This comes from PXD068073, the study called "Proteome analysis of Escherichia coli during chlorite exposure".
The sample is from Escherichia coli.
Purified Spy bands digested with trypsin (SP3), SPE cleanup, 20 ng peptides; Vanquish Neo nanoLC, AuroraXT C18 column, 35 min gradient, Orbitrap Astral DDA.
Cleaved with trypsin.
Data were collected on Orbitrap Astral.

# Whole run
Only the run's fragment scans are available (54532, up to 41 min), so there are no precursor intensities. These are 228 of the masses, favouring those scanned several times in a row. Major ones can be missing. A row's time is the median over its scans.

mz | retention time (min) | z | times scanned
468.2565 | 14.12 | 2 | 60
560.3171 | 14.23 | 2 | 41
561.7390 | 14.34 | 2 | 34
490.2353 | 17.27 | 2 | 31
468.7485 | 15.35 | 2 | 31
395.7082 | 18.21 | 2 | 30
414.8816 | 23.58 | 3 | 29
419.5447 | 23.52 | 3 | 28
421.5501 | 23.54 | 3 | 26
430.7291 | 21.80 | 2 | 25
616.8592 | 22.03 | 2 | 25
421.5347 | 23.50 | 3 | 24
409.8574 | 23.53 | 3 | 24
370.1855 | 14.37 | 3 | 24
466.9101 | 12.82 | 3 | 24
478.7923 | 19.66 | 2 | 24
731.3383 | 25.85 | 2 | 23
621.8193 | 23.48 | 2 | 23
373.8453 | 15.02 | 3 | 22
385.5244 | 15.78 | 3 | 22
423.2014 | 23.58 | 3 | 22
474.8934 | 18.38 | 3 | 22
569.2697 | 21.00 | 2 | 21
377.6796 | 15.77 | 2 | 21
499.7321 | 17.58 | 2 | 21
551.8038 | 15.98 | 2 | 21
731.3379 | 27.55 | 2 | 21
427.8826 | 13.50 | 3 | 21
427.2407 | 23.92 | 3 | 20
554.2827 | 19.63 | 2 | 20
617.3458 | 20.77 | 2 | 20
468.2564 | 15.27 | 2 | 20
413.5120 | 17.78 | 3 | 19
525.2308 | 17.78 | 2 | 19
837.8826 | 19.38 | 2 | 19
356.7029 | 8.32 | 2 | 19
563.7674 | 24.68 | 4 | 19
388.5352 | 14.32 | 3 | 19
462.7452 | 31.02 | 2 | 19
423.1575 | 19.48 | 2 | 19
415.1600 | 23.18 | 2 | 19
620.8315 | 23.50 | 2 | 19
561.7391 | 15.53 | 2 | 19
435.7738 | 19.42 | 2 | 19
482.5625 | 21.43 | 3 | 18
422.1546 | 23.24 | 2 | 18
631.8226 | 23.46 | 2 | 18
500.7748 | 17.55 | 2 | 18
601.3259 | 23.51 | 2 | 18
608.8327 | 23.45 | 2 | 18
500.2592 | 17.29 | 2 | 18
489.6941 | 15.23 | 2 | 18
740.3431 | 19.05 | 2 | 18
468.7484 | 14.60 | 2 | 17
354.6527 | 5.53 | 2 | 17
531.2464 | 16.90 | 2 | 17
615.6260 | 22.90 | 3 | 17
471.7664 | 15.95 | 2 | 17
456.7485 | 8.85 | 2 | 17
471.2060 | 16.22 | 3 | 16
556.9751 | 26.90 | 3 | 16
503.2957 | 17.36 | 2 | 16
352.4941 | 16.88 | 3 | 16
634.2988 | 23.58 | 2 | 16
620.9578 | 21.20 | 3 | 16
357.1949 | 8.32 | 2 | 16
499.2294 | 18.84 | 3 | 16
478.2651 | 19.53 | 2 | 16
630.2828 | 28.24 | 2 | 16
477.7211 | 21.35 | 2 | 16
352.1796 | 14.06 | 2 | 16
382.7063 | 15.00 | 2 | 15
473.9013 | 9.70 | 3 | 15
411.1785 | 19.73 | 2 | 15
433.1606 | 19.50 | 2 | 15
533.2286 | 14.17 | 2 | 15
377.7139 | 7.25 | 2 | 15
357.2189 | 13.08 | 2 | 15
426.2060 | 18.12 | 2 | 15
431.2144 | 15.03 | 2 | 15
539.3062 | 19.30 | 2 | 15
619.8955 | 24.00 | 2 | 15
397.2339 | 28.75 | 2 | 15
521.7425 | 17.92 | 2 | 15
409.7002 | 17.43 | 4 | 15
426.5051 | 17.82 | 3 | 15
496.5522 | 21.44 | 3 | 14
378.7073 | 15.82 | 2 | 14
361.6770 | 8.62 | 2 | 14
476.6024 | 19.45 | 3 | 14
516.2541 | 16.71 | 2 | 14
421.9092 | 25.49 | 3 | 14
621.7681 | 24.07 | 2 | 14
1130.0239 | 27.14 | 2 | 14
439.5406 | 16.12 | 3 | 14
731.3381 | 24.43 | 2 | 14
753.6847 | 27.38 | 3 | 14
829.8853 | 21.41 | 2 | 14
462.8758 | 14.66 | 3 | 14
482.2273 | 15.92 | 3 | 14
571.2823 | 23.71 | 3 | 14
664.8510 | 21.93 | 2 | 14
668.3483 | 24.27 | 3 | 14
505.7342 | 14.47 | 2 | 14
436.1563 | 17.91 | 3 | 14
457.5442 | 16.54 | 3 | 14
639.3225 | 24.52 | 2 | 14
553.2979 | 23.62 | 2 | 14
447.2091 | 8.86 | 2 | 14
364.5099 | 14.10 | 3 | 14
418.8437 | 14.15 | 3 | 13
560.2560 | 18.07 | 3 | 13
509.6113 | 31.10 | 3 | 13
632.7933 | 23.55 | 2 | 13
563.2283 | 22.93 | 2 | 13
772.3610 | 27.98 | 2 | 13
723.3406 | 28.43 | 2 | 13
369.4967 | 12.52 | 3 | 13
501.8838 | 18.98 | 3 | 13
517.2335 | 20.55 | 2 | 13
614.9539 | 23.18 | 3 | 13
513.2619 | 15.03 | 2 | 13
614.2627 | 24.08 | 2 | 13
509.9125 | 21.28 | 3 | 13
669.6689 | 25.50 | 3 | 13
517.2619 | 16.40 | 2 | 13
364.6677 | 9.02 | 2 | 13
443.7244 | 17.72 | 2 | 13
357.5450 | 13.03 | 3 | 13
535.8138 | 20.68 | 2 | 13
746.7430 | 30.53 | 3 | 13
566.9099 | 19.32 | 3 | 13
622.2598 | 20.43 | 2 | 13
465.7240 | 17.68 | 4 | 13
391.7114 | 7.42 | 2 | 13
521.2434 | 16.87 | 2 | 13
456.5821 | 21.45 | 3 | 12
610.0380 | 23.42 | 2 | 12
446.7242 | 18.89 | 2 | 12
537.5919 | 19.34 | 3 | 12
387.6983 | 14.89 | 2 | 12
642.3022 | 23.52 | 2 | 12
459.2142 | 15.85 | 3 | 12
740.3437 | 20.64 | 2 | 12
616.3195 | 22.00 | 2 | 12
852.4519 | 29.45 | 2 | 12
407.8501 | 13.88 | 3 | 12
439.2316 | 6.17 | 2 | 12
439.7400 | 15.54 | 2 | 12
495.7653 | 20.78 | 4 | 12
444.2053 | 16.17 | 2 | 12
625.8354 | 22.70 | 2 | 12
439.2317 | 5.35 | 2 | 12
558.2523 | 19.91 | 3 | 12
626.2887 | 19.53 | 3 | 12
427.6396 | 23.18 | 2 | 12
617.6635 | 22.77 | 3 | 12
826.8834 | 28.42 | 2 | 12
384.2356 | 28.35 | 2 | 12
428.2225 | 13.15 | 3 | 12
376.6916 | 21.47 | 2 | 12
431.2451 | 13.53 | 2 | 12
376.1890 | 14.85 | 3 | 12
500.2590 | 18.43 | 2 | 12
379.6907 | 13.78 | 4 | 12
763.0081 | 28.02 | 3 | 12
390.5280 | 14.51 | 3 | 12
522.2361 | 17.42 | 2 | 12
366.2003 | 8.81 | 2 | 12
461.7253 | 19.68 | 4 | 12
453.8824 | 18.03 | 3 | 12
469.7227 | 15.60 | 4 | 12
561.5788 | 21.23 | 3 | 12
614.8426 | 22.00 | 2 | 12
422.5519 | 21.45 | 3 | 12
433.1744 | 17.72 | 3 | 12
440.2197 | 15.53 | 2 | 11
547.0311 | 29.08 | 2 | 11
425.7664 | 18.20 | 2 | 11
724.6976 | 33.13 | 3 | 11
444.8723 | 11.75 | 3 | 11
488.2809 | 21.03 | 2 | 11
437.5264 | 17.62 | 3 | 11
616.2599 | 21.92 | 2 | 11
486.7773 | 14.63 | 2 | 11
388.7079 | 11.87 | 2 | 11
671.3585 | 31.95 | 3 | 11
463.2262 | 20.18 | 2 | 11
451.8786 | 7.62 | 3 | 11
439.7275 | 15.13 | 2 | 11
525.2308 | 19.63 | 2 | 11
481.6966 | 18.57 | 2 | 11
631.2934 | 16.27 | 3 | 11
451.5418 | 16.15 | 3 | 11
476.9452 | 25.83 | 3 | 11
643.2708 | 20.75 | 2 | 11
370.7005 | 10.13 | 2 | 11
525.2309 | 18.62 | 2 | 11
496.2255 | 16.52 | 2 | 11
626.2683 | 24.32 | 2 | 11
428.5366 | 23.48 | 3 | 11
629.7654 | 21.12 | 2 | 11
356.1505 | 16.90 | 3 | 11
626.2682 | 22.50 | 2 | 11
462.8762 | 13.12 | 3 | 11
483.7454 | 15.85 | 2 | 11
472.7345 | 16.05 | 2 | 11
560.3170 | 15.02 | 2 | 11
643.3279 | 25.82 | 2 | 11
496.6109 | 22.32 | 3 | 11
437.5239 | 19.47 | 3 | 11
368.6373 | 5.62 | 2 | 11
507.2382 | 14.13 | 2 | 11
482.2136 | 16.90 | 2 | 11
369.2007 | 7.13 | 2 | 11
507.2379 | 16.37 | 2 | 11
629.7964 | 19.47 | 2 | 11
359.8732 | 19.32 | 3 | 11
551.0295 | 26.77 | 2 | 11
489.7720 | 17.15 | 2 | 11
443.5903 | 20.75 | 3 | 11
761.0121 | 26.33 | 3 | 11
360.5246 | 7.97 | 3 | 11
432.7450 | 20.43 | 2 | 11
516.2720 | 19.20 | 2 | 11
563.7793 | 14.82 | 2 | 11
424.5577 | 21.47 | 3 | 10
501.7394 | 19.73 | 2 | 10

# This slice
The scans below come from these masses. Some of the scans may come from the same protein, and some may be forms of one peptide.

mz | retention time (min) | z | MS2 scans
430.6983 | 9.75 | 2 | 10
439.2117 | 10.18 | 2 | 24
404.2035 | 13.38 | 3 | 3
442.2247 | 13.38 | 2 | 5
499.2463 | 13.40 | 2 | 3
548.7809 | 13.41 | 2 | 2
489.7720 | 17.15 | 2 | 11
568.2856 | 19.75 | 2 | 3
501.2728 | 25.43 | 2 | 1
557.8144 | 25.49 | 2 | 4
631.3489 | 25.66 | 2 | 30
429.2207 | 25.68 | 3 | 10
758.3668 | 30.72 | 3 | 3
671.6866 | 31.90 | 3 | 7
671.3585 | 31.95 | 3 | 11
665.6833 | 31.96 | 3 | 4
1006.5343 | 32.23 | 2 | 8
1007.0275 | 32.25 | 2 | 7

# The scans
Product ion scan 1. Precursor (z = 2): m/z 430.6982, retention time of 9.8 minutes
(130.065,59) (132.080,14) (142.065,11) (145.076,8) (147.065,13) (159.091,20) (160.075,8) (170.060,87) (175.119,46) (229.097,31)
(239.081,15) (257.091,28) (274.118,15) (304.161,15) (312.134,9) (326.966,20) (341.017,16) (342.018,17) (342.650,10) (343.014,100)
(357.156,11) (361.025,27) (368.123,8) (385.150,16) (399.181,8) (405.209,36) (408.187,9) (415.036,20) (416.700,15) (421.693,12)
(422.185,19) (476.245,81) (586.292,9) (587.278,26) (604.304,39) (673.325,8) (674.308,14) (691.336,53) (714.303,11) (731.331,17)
Explained peaks: nothing assigned
Best candidate: unassigned

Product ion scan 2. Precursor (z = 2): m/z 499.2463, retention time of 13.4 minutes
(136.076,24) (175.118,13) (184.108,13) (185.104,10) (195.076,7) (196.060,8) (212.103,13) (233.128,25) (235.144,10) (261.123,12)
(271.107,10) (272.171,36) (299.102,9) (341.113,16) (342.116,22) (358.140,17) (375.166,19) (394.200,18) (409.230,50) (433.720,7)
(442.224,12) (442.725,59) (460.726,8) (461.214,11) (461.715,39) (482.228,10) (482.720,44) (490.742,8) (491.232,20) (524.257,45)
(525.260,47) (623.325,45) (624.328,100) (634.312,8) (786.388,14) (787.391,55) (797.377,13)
Explained peaks:
- 175.118: y1 +R
- 272.171: y2 +P
- 409.230: y3 +H
- 524.257: y4 +D
- 623.325: y5 +V
- 786.388: y6 +Y
- 442.224: y7++ +P
- 212.103: b2 +NP
- 375.166: b3 +Y
- 195.076: b2-NH3
- 358.140: b3-NH3
- 184.108: a2
- 136.076: immonium Y
Best candidate: NPYVDHPR, probability 99%
From: Protein-methionine-sulfoxide reductase catalytic subunit MsrP (msrP, P76342)

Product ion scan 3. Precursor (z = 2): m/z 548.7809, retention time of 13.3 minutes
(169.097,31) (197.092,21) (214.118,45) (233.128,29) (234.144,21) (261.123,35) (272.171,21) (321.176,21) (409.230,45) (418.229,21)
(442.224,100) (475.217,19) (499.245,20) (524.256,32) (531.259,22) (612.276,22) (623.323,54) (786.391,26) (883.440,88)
Against scan 2, this peptide measures about 99.07 Da heavier. Recurring here: that scan's y2, y3, y4, y5, y6 and y7++.
Explained peaks:
- 272.171: y2 +PR
- 409.230: y3 +H
- 524.256: y4 +D
- 623.323: y5 +V
- 786.391: y6 +Y
- 883.440: y7 +P
- 442.224: y7++
- 499.245: y8++ +N
- 214.118: b2 +VN
- 197.092: b2-NH3
- 233.128: internal PY-CO
- 261.123: internal PY
- 475.217: internal PYVD
- 612.276: internal PYVDH
Best candidate: VNPYVDHPR, probability 99%
From: Protein-methionine-sulfoxide reductase catalytic subunit MsrP (msrP, P76342)

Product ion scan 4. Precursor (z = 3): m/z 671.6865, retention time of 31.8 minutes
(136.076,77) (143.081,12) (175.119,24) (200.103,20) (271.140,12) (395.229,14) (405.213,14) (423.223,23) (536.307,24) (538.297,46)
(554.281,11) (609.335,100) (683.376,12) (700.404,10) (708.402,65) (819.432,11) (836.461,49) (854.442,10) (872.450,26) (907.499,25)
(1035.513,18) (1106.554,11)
Explained peaks:
- 175.119: y1 +R
- 538.297: y4 +SLY
- 609.335: y5 +A
- 708.402: y6 +V
- 836.461: y7 +Q
- 907.499: y8 +A
- 700.404: b6
- 872.450: b8 +N(+0.98)G
- 1035.513: b9 +Y
- 1106.554: b10 +A
- 819.432: y7-NH3
- 423.223: b4-NH3
- 536.307: b5-NH3
- 683.376: b6-NH3
- 854.442: b8-H2O
- 143.081: internal AA
- 200.103: internal AQ
- 271.140: internal AAQ
- 136.076: immonium Y
Best candidate: QPTLLFN(+0.98)GYAAQVASLYR, probability 75%; alternatively Q(+0.98)PTLLFNGYAAQVASLYR, probability 15%
From: Protein-methionine-sulfoxide reductase catalytic subunit MsrP (msrP, P76342)

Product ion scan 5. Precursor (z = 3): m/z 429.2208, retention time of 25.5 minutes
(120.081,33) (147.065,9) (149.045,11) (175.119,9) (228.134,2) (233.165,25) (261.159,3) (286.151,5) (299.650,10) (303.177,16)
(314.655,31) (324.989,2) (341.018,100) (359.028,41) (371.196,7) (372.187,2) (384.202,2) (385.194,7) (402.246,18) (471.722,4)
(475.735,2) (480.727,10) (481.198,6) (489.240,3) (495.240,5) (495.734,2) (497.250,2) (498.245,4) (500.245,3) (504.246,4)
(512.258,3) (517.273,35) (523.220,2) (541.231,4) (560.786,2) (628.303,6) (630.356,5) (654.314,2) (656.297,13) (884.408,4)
Explained peaks:
- 175.119: y1 +R
- 303.177: y2 +Q
- 402.246: y3 +V
- 541.231: y4 +D(+23.96)
- 654.314: y5 +L
- 384.202: y6++ +I
- 261.159: b2 +FI
- 884.408: b9
- 286.151: y2-NH3
- 523.220: y4-H2O
- 475.735: y9-H2O++
- 504.246: y10-H2O++
- 560.786: y11-H2O++
- 233.165: a2
- 228.134: internal GGI
- 120.081: immonium F
Best candidate: FIGSGGILDVQR with an aluminium ion in place of three protons (+23.958 Da) (unlocalised), probability 90%
From: Protein-methionine-sulfoxide reductase catalytic subunit MsrP (msrP, P76342)

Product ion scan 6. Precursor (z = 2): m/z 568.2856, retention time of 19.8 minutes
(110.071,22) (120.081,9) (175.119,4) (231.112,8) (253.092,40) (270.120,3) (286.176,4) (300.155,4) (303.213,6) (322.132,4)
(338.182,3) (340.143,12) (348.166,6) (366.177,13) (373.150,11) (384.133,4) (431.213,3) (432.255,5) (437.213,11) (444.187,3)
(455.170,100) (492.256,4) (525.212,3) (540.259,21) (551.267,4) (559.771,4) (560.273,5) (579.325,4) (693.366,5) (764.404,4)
Explained peaks: nothing assigned
Best candidate: no confident match

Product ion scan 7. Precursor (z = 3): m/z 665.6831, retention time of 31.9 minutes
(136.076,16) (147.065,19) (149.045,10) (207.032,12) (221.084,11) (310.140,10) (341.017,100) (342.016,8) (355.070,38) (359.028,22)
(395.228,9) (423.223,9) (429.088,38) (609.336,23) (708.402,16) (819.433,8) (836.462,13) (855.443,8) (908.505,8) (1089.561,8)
Explained peaks:
- 609.336: y5
- 708.402: y6 +V
- 836.462: y7 +Q
- 310.140: b3 +(-17.03)-QPT
- 423.223: b4 +L
- 819.433: y7-NH3
- 395.228: a4
- 136.076: immonium Y
Best candidate: (-17.03)-QPTLLFNGYAAQVASLYR, probability 90%
From: Protein-methionine-sulfoxide reductase catalytic subunit MsrP (msrP, P76342)

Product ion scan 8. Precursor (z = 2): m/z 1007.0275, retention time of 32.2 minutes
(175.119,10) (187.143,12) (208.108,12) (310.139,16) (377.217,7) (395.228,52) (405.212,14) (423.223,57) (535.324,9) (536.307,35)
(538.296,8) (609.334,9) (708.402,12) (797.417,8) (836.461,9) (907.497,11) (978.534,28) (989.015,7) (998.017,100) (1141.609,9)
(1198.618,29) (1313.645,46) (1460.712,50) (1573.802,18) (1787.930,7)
Relative to scan 7, this peptide measures about 18.01 Da heavier. Shared peaks include scan 7's y5, y6 and y7.
Explained peaks:
- 175.119: y1 +R
- 538.296: y4 +SLY
- 609.334: y5 +A
- 708.402: y6 +V
- 836.461: y7 +Q
- 907.497: y8 +A
- 978.534: y9 +A
- 1198.618: y11 +GY
- 1313.645: y12 +N(+0.98)
- 1460.712: y13 +F
- 1573.802: y14 +L
- 1787.930: y16 +TL
- 208.108: b2-H2O
- 310.139: b3-NH3
- 423.223: b4-NH3
- 535.324: b5-H2O
- 536.307: b5-NH3
- 797.417: b7-H2O
- 998.017: p-H2O++
Best candidate: QPTLLFN(+0.98)GYAAQVASLYR, probability 99%
From: Protein-methionine-sulfoxide reductase catalytic subunit MsrP (msrP, P76342)

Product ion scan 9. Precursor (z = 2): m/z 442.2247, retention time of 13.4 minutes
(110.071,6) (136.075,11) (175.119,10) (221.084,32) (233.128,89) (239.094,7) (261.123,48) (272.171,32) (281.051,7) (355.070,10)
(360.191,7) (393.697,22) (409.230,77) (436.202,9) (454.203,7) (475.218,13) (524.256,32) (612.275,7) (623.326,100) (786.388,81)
Against scan 2, the neutral mass is about 114.04 Da lighter. The peaks in common include that scan's y1, y2, y3, y4, y5 and y6. Moved by the same mass: scan 2's b3 to 261.123 (b2 here).
Explained peaks:
- 175.119: y1 +R
- 272.171: y2 +P
- 409.230: y3 +H
- 524.256: y4 +D
- 623.326: y5 +V
- 786.388: y6 +Y
- 393.697: y6++
- 261.123: b2 +PY
- 360.191: b3 +V
- 475.218: b4 +D
- 612.275: b5 +H
- 233.128: a2
- 110.071: immonium H
- 136.075: immonium Y
Best candidate: PYVDHPR, probability 99%
From: Protein-methionine-sulfoxide reductase catalytic subunit MsrP (msrP, P76342)

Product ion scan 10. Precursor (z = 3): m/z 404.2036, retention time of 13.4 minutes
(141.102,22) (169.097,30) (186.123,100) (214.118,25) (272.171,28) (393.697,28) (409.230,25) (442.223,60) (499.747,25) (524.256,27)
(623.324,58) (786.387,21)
Compared with scan 3, this peptide measures about 114.04 Da heavier. The peaks in common include that scan's y2, y3, y4, y5, y6 and y7++.
Explained peaks:
- 272.171: y2 +PR
- 409.230: y3 +H
- 524.256: y4 +D
- 623.324: y5 +V
- 786.387: y6 +Y
- 393.697: y6++
- 442.223: y7++ +P
- 214.118: b2 +NV
- 186.123: a2
Best candidate: NVNPYVDHPR, probability 99%
From: Protein-methionine-sulfoxide reductase catalytic subunit MsrP (msrP, P76342)

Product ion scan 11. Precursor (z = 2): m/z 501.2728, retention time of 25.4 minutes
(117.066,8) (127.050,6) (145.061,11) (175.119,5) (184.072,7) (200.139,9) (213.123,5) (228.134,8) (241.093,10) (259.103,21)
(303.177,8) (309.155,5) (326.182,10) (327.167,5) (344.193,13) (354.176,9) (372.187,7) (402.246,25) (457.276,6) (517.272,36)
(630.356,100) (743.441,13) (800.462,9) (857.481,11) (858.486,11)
Compared with scan 5, this peptide measures about 284.11 Da lighter. Shared peaks include scan 5's y1, y2 and y3.
Explained peaks:
- 175.119: y1 +R
- 303.177: y2 +Q
- 402.246: y3 +V
- 517.272: y4 +D
- 630.356: y5 +L
- 743.441: y6 +I
- 800.462: y7 +G
- 857.481: y8 +G
- 145.061: b2 +GS
- 259.103: b4 +GG
- 372.187: b5 +I
- 127.050: b2-H2O
- 184.072: b3-H2O
- 241.093: b4-H2O
- 354.176: b5-H2O
- 117.066: a2
- 344.193: a5
- 200.139: internal VQ-CO
- 228.134: internal VQ
- 858.486: y8 isotope
Best candidate: GSGGILDVQR, probability 99%
From: Protein-methionine-sulfoxide reductase catalytic subunit MsrP (msrP, P76342)

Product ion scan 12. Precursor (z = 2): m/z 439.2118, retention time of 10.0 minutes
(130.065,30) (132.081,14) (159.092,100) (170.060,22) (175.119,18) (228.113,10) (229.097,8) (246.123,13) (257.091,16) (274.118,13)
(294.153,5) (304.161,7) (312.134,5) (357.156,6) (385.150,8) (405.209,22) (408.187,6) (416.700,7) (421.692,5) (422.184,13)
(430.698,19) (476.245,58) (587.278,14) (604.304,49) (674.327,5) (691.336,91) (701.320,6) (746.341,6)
Explained peaks:
- 175.119: y1 +R
- 304.161: y2 +E
- 405.209: y3 +T
- 476.245: y4 +A
- 604.304: y5 +Q
- 691.336: y6 +S
- 274.118: b2 +WS
- 587.278: y5-NH3
- 385.150: b3-NH3
- 246.123: a2
- 430.698: p-NH3++
- 159.092: immonium W
Best candidate: WSQATER, probability 99%
From: Protein-methionine-sulfoxide reductase catalytic subunit MsrP (msrP, P76342)

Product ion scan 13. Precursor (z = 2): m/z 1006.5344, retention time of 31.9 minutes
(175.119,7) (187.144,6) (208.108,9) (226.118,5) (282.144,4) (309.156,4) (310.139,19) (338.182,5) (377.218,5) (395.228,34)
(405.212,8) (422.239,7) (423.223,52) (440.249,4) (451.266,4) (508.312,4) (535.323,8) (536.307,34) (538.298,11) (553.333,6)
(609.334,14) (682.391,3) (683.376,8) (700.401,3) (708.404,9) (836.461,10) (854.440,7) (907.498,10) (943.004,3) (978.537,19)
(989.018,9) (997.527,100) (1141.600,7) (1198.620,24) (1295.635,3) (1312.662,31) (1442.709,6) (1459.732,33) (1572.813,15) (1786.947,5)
Against scan 8, the neutral mass is about 0.99 Da lighter. Recurring here: scan 8's y1, y4, y5, y6, y7, y8, y9 and y11. Shifted by that mass: scan 8's y12 to 1312.662, y13 to 1459.732, y14 to 1572.813, y16 to 1786.947.
Explained peaks:
- 175.119: y1 +R
- 338.182: y2 +Y
- 451.266: y3 +L
- 538.298: y4 +S
- 609.334: y5 +A
- 708.404: y6 +V
- 836.461: y7 +Q
- 907.498: y8 +A
- 978.537: y9 +A
- 1141.600: y10 +Y
- 1198.620: y11 +G
- 1312.662: y12 +N
- 1459.732: y13 +F
- 1572.813: y14 +L
- 1786.947: y16 +TL
- 226.118: b2 +QP
- 440.249: b4 +TL
- 553.333: b5 +L
- 700.401: b6 +F
- 1295.635: y12-NH3
- 1442.709: y13-NH3
- 208.108: b2-H2O
- 309.156: b3-H2O
- 310.139: b3-NH3
- 422.239: b4-H2O
- 423.223: b4-NH3
- 535.323: b5-H2O
- 536.307: b5-NH3
- 682.391: b6-H2O
- 683.376: b6-NH3
- 854.440: b8-NH3
- 997.527: p-H2O++
Best candidate: QPTLLFNGYAAQVASLYR, probability 99%
From: Protein-methionine-sulfoxide reductase catalytic subunit MsrP (msrP, P76342)

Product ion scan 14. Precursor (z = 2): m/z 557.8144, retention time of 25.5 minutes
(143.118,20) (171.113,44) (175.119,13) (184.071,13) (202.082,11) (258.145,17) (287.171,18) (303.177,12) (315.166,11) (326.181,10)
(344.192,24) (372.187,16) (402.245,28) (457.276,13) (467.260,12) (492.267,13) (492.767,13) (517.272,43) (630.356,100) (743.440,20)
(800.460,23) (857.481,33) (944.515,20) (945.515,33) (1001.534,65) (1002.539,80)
Relative to scan 11, the neutral mass is about 113.08 Da heavier. Shared peaks include scan 11's y1, y2, y3, y4, y5, y6, y7 and y8. Shifted by that mass: that scan's b2 to 258.145 (b3 here), b4 to 372.187 (b5 here).
Explained peaks:
- 175.119: y1 +R
- 303.177: y2 +Q
- 402.245: y3 +V
- 517.272: y4 +D
- 630.356: y5 +L
- 743.440: y6 +I
- 800.460: y7 +G
- 857.481: y8 +G
- 944.515: y9 +S
- 1001.534: y10 +G
- 171.113: b2 +IG
- 258.145: b3 +S
- 315.166: b4 +G
- 372.187: b5 +G
- 492.267: y10-H2O++
- 467.260: b6-H2O
- 143.118: a2
- 287.171: a4
- 344.192: a5
- 184.071: internal GSG-H2O
- 202.082: internal GSG
- 492.767: y10-H2O++ isotope
- 1002.539: y10 isotope
Best candidate: IGSGGILDVQR, probability 99%
From: Protein-methionine-sulfoxide reductase catalytic subunit MsrP (msrP, P76342)

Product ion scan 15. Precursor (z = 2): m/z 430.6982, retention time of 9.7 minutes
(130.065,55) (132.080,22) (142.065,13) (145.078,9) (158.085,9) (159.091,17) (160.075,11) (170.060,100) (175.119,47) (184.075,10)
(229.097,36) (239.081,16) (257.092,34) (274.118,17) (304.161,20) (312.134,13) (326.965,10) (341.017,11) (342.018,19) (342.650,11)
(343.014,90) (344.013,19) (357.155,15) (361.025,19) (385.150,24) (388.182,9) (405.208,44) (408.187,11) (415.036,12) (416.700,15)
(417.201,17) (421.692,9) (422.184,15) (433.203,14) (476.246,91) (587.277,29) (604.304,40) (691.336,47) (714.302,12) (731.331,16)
Explained peaks: nothing assigned
Best candidate: no reliable match

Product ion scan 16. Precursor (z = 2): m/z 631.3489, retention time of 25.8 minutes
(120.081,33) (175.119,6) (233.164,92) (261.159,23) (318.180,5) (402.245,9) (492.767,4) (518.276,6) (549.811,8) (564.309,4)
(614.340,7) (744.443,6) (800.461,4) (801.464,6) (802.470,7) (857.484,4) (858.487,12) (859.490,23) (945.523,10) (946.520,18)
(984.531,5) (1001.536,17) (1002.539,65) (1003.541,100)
Compared with scan 5, this peptide measures about 23.96 Da lighter. Shared peaks include scan 5's b2, y1 and y3.
Explained peaks:
- 175.119: y1 +R
- 402.245: y3 +VQ
- 800.461: y7
- 857.484: y8 +G
- 1001.536: y10 +GS
- 261.159: b2 +FI
- 318.180: b3 +G
- 233.164: a2
- 120.081: immonium F
Best candidate: FIGSGGILDVQR, probability 99%
From: Protein-methionine-sulfoxide reductase catalytic subunit MsrP (msrP, P76342)

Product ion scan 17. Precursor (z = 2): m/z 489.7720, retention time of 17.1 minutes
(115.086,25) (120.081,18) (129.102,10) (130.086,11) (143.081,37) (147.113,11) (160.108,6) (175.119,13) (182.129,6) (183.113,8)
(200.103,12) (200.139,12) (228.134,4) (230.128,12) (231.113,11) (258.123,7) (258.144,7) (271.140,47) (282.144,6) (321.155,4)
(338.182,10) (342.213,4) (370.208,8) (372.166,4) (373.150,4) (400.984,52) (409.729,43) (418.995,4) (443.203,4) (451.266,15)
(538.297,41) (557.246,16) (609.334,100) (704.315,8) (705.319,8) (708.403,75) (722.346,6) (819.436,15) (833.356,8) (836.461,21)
Against scan 13, this peptide measures about 1033.52 Da lighter. The peaks in common include scan 13's y1, y2, y3, y4, y5, y6 and y7.
Explained peaks:
- 175.119: y1 +R
- 338.182: y2 +Y
- 451.266: y3 +L
- 538.297: y4 +S
- 609.334: y5 +A
- 708.403: y6 +V
- 836.461: y7 +Q
- 143.081: b2 +AA
- 271.140: b3 +Q
- 370.208: b4 +V
- 321.155: y2-NH3
- 819.436: y7-NH3
- 409.729: y7-H2O++
- 115.086: a2
- 342.213: a4
- 200.103: internal AQ
- 200.139: internal QV-CO
- 228.134: internal QV
- 258.144: internal VAS
Best candidate: AAQVASLYR, probability 99%
From: Protein-methionine-sulfoxide reductase catalytic subunit MsrP (msrP, P76342)

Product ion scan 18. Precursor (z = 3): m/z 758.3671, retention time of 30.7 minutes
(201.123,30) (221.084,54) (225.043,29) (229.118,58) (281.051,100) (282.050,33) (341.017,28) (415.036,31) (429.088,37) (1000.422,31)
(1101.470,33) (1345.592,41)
Explained peaks:
- 1000.422: y8
- 1101.470: y9 +T
- 1345.592: y11 +LM
- 229.118: b2 +LD
- 201.123: a2
Best candidate: LDIDTTGLVLMTDDGQWSHR, probability 60%
From: Ribosomal small subunit pseudouridine synthase A (rsuA, P0AA45), if the peptide is right

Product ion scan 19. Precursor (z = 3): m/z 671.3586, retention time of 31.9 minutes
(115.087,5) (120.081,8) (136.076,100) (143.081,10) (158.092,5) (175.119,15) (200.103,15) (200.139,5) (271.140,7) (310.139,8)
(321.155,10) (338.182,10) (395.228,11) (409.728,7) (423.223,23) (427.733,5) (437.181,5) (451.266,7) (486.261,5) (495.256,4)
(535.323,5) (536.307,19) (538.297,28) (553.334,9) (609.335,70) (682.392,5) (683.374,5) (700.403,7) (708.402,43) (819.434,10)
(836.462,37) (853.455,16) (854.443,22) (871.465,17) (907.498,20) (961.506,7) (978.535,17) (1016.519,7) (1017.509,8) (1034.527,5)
Same neutral mass as scan 13, in a different charge state and at about the same time. Recurring here: that scan's y2, y3, y4, y5, y6, y7, y8 and y9.
Explained peaks:
- 175.119: y1 +R
- 338.182: y2 +Y
- 451.266: y3 +L
- 538.297: y4 +S
- 609.335: y5 +A
- 708.402: y6 +V
- 836.462: y7 +Q
- 907.498: y8 +A
- 978.535: y9 +A
- 553.334: b5
- 700.403: b6 +F
- 871.465: b8 +NG
- 1034.527: b9 +Y
- 158.092: y1-NH3
- 321.155: y2-NH3
- 819.434: y7-NH3
- 409.728: y7-H2O++
- 961.506: y9-NH3
- 310.139: b3-NH3
- 423.223: b4-NH3
- 535.323: b5-H2O
- 536.307: b5-NH3
- 682.392: b6-H2O
- 683.374: b6-NH3
- 853.455: b8-H2O
- 854.443: b8-NH3
- 1016.519: b9-H2O
- 1017.509: b9-NH3
- 115.087: internal AA-CO
- 143.081: internal AA
- 200.103: internal AQ
- 271.140: internal AAQ
- 120.081: immonium F
- 136.076: immonium Y
Best candidate: QPTLLFNGYAAQVASLYR, probability 99%
From: Protein-methionine-sulfoxide reductase catalytic subunit MsrP (msrP, P76342)

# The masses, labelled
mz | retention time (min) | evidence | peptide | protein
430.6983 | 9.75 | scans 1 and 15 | unknown | -
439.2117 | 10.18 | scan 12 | WSQATER | msrP
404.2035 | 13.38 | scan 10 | NVNPYVDHPR | msrP
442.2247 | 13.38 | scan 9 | PYVDHPR | msrP
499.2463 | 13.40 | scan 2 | NPYVDHPR | msrP
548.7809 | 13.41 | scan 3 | VNPYVDHPR | msrP
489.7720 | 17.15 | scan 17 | AAQVASLYR | msrP
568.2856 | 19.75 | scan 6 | unknown | -
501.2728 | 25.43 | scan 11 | GSGGILDVQR | msrP
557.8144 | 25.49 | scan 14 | IGSGGILDVQR | msrP
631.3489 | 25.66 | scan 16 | FIGSGGILDVQR | msrP
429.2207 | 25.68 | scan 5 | FIGSGGILDVQR with an aluminium ion in place of three protons (+23.958 Da); the site is not settled | msrP
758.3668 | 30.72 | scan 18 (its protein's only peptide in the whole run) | LDIDTTGLVLMTDDGQWSHR (uncertain) | rsuA, if the peptide is right (rests on one peptide)
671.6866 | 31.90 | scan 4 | QPTLLFN(+0.98)GYAAQVASLYR (site uncertain) | msrP
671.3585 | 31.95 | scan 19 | QPTLLFNGYAAQVASLYR | msrP
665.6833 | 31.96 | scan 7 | (-17.03)-QPTLLFNGYAAQVASLYR | msrP
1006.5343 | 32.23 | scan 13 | QPTLLFNGYAAQVASLYR | msrP
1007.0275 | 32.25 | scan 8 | QPTLLFN(+0.98)GYAAQVASLYR | msrP

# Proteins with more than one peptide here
- Scans 2, 3, 4, 5, 7, 8, 9, 10, 11, 12, 13, 14, 16, 17 and 19: 10 peptides of Protein-methionine-sulfoxide reductase catalytic subunit MsrP (msrP, P76342). These scans cover residues 280-326 of its 334 residues.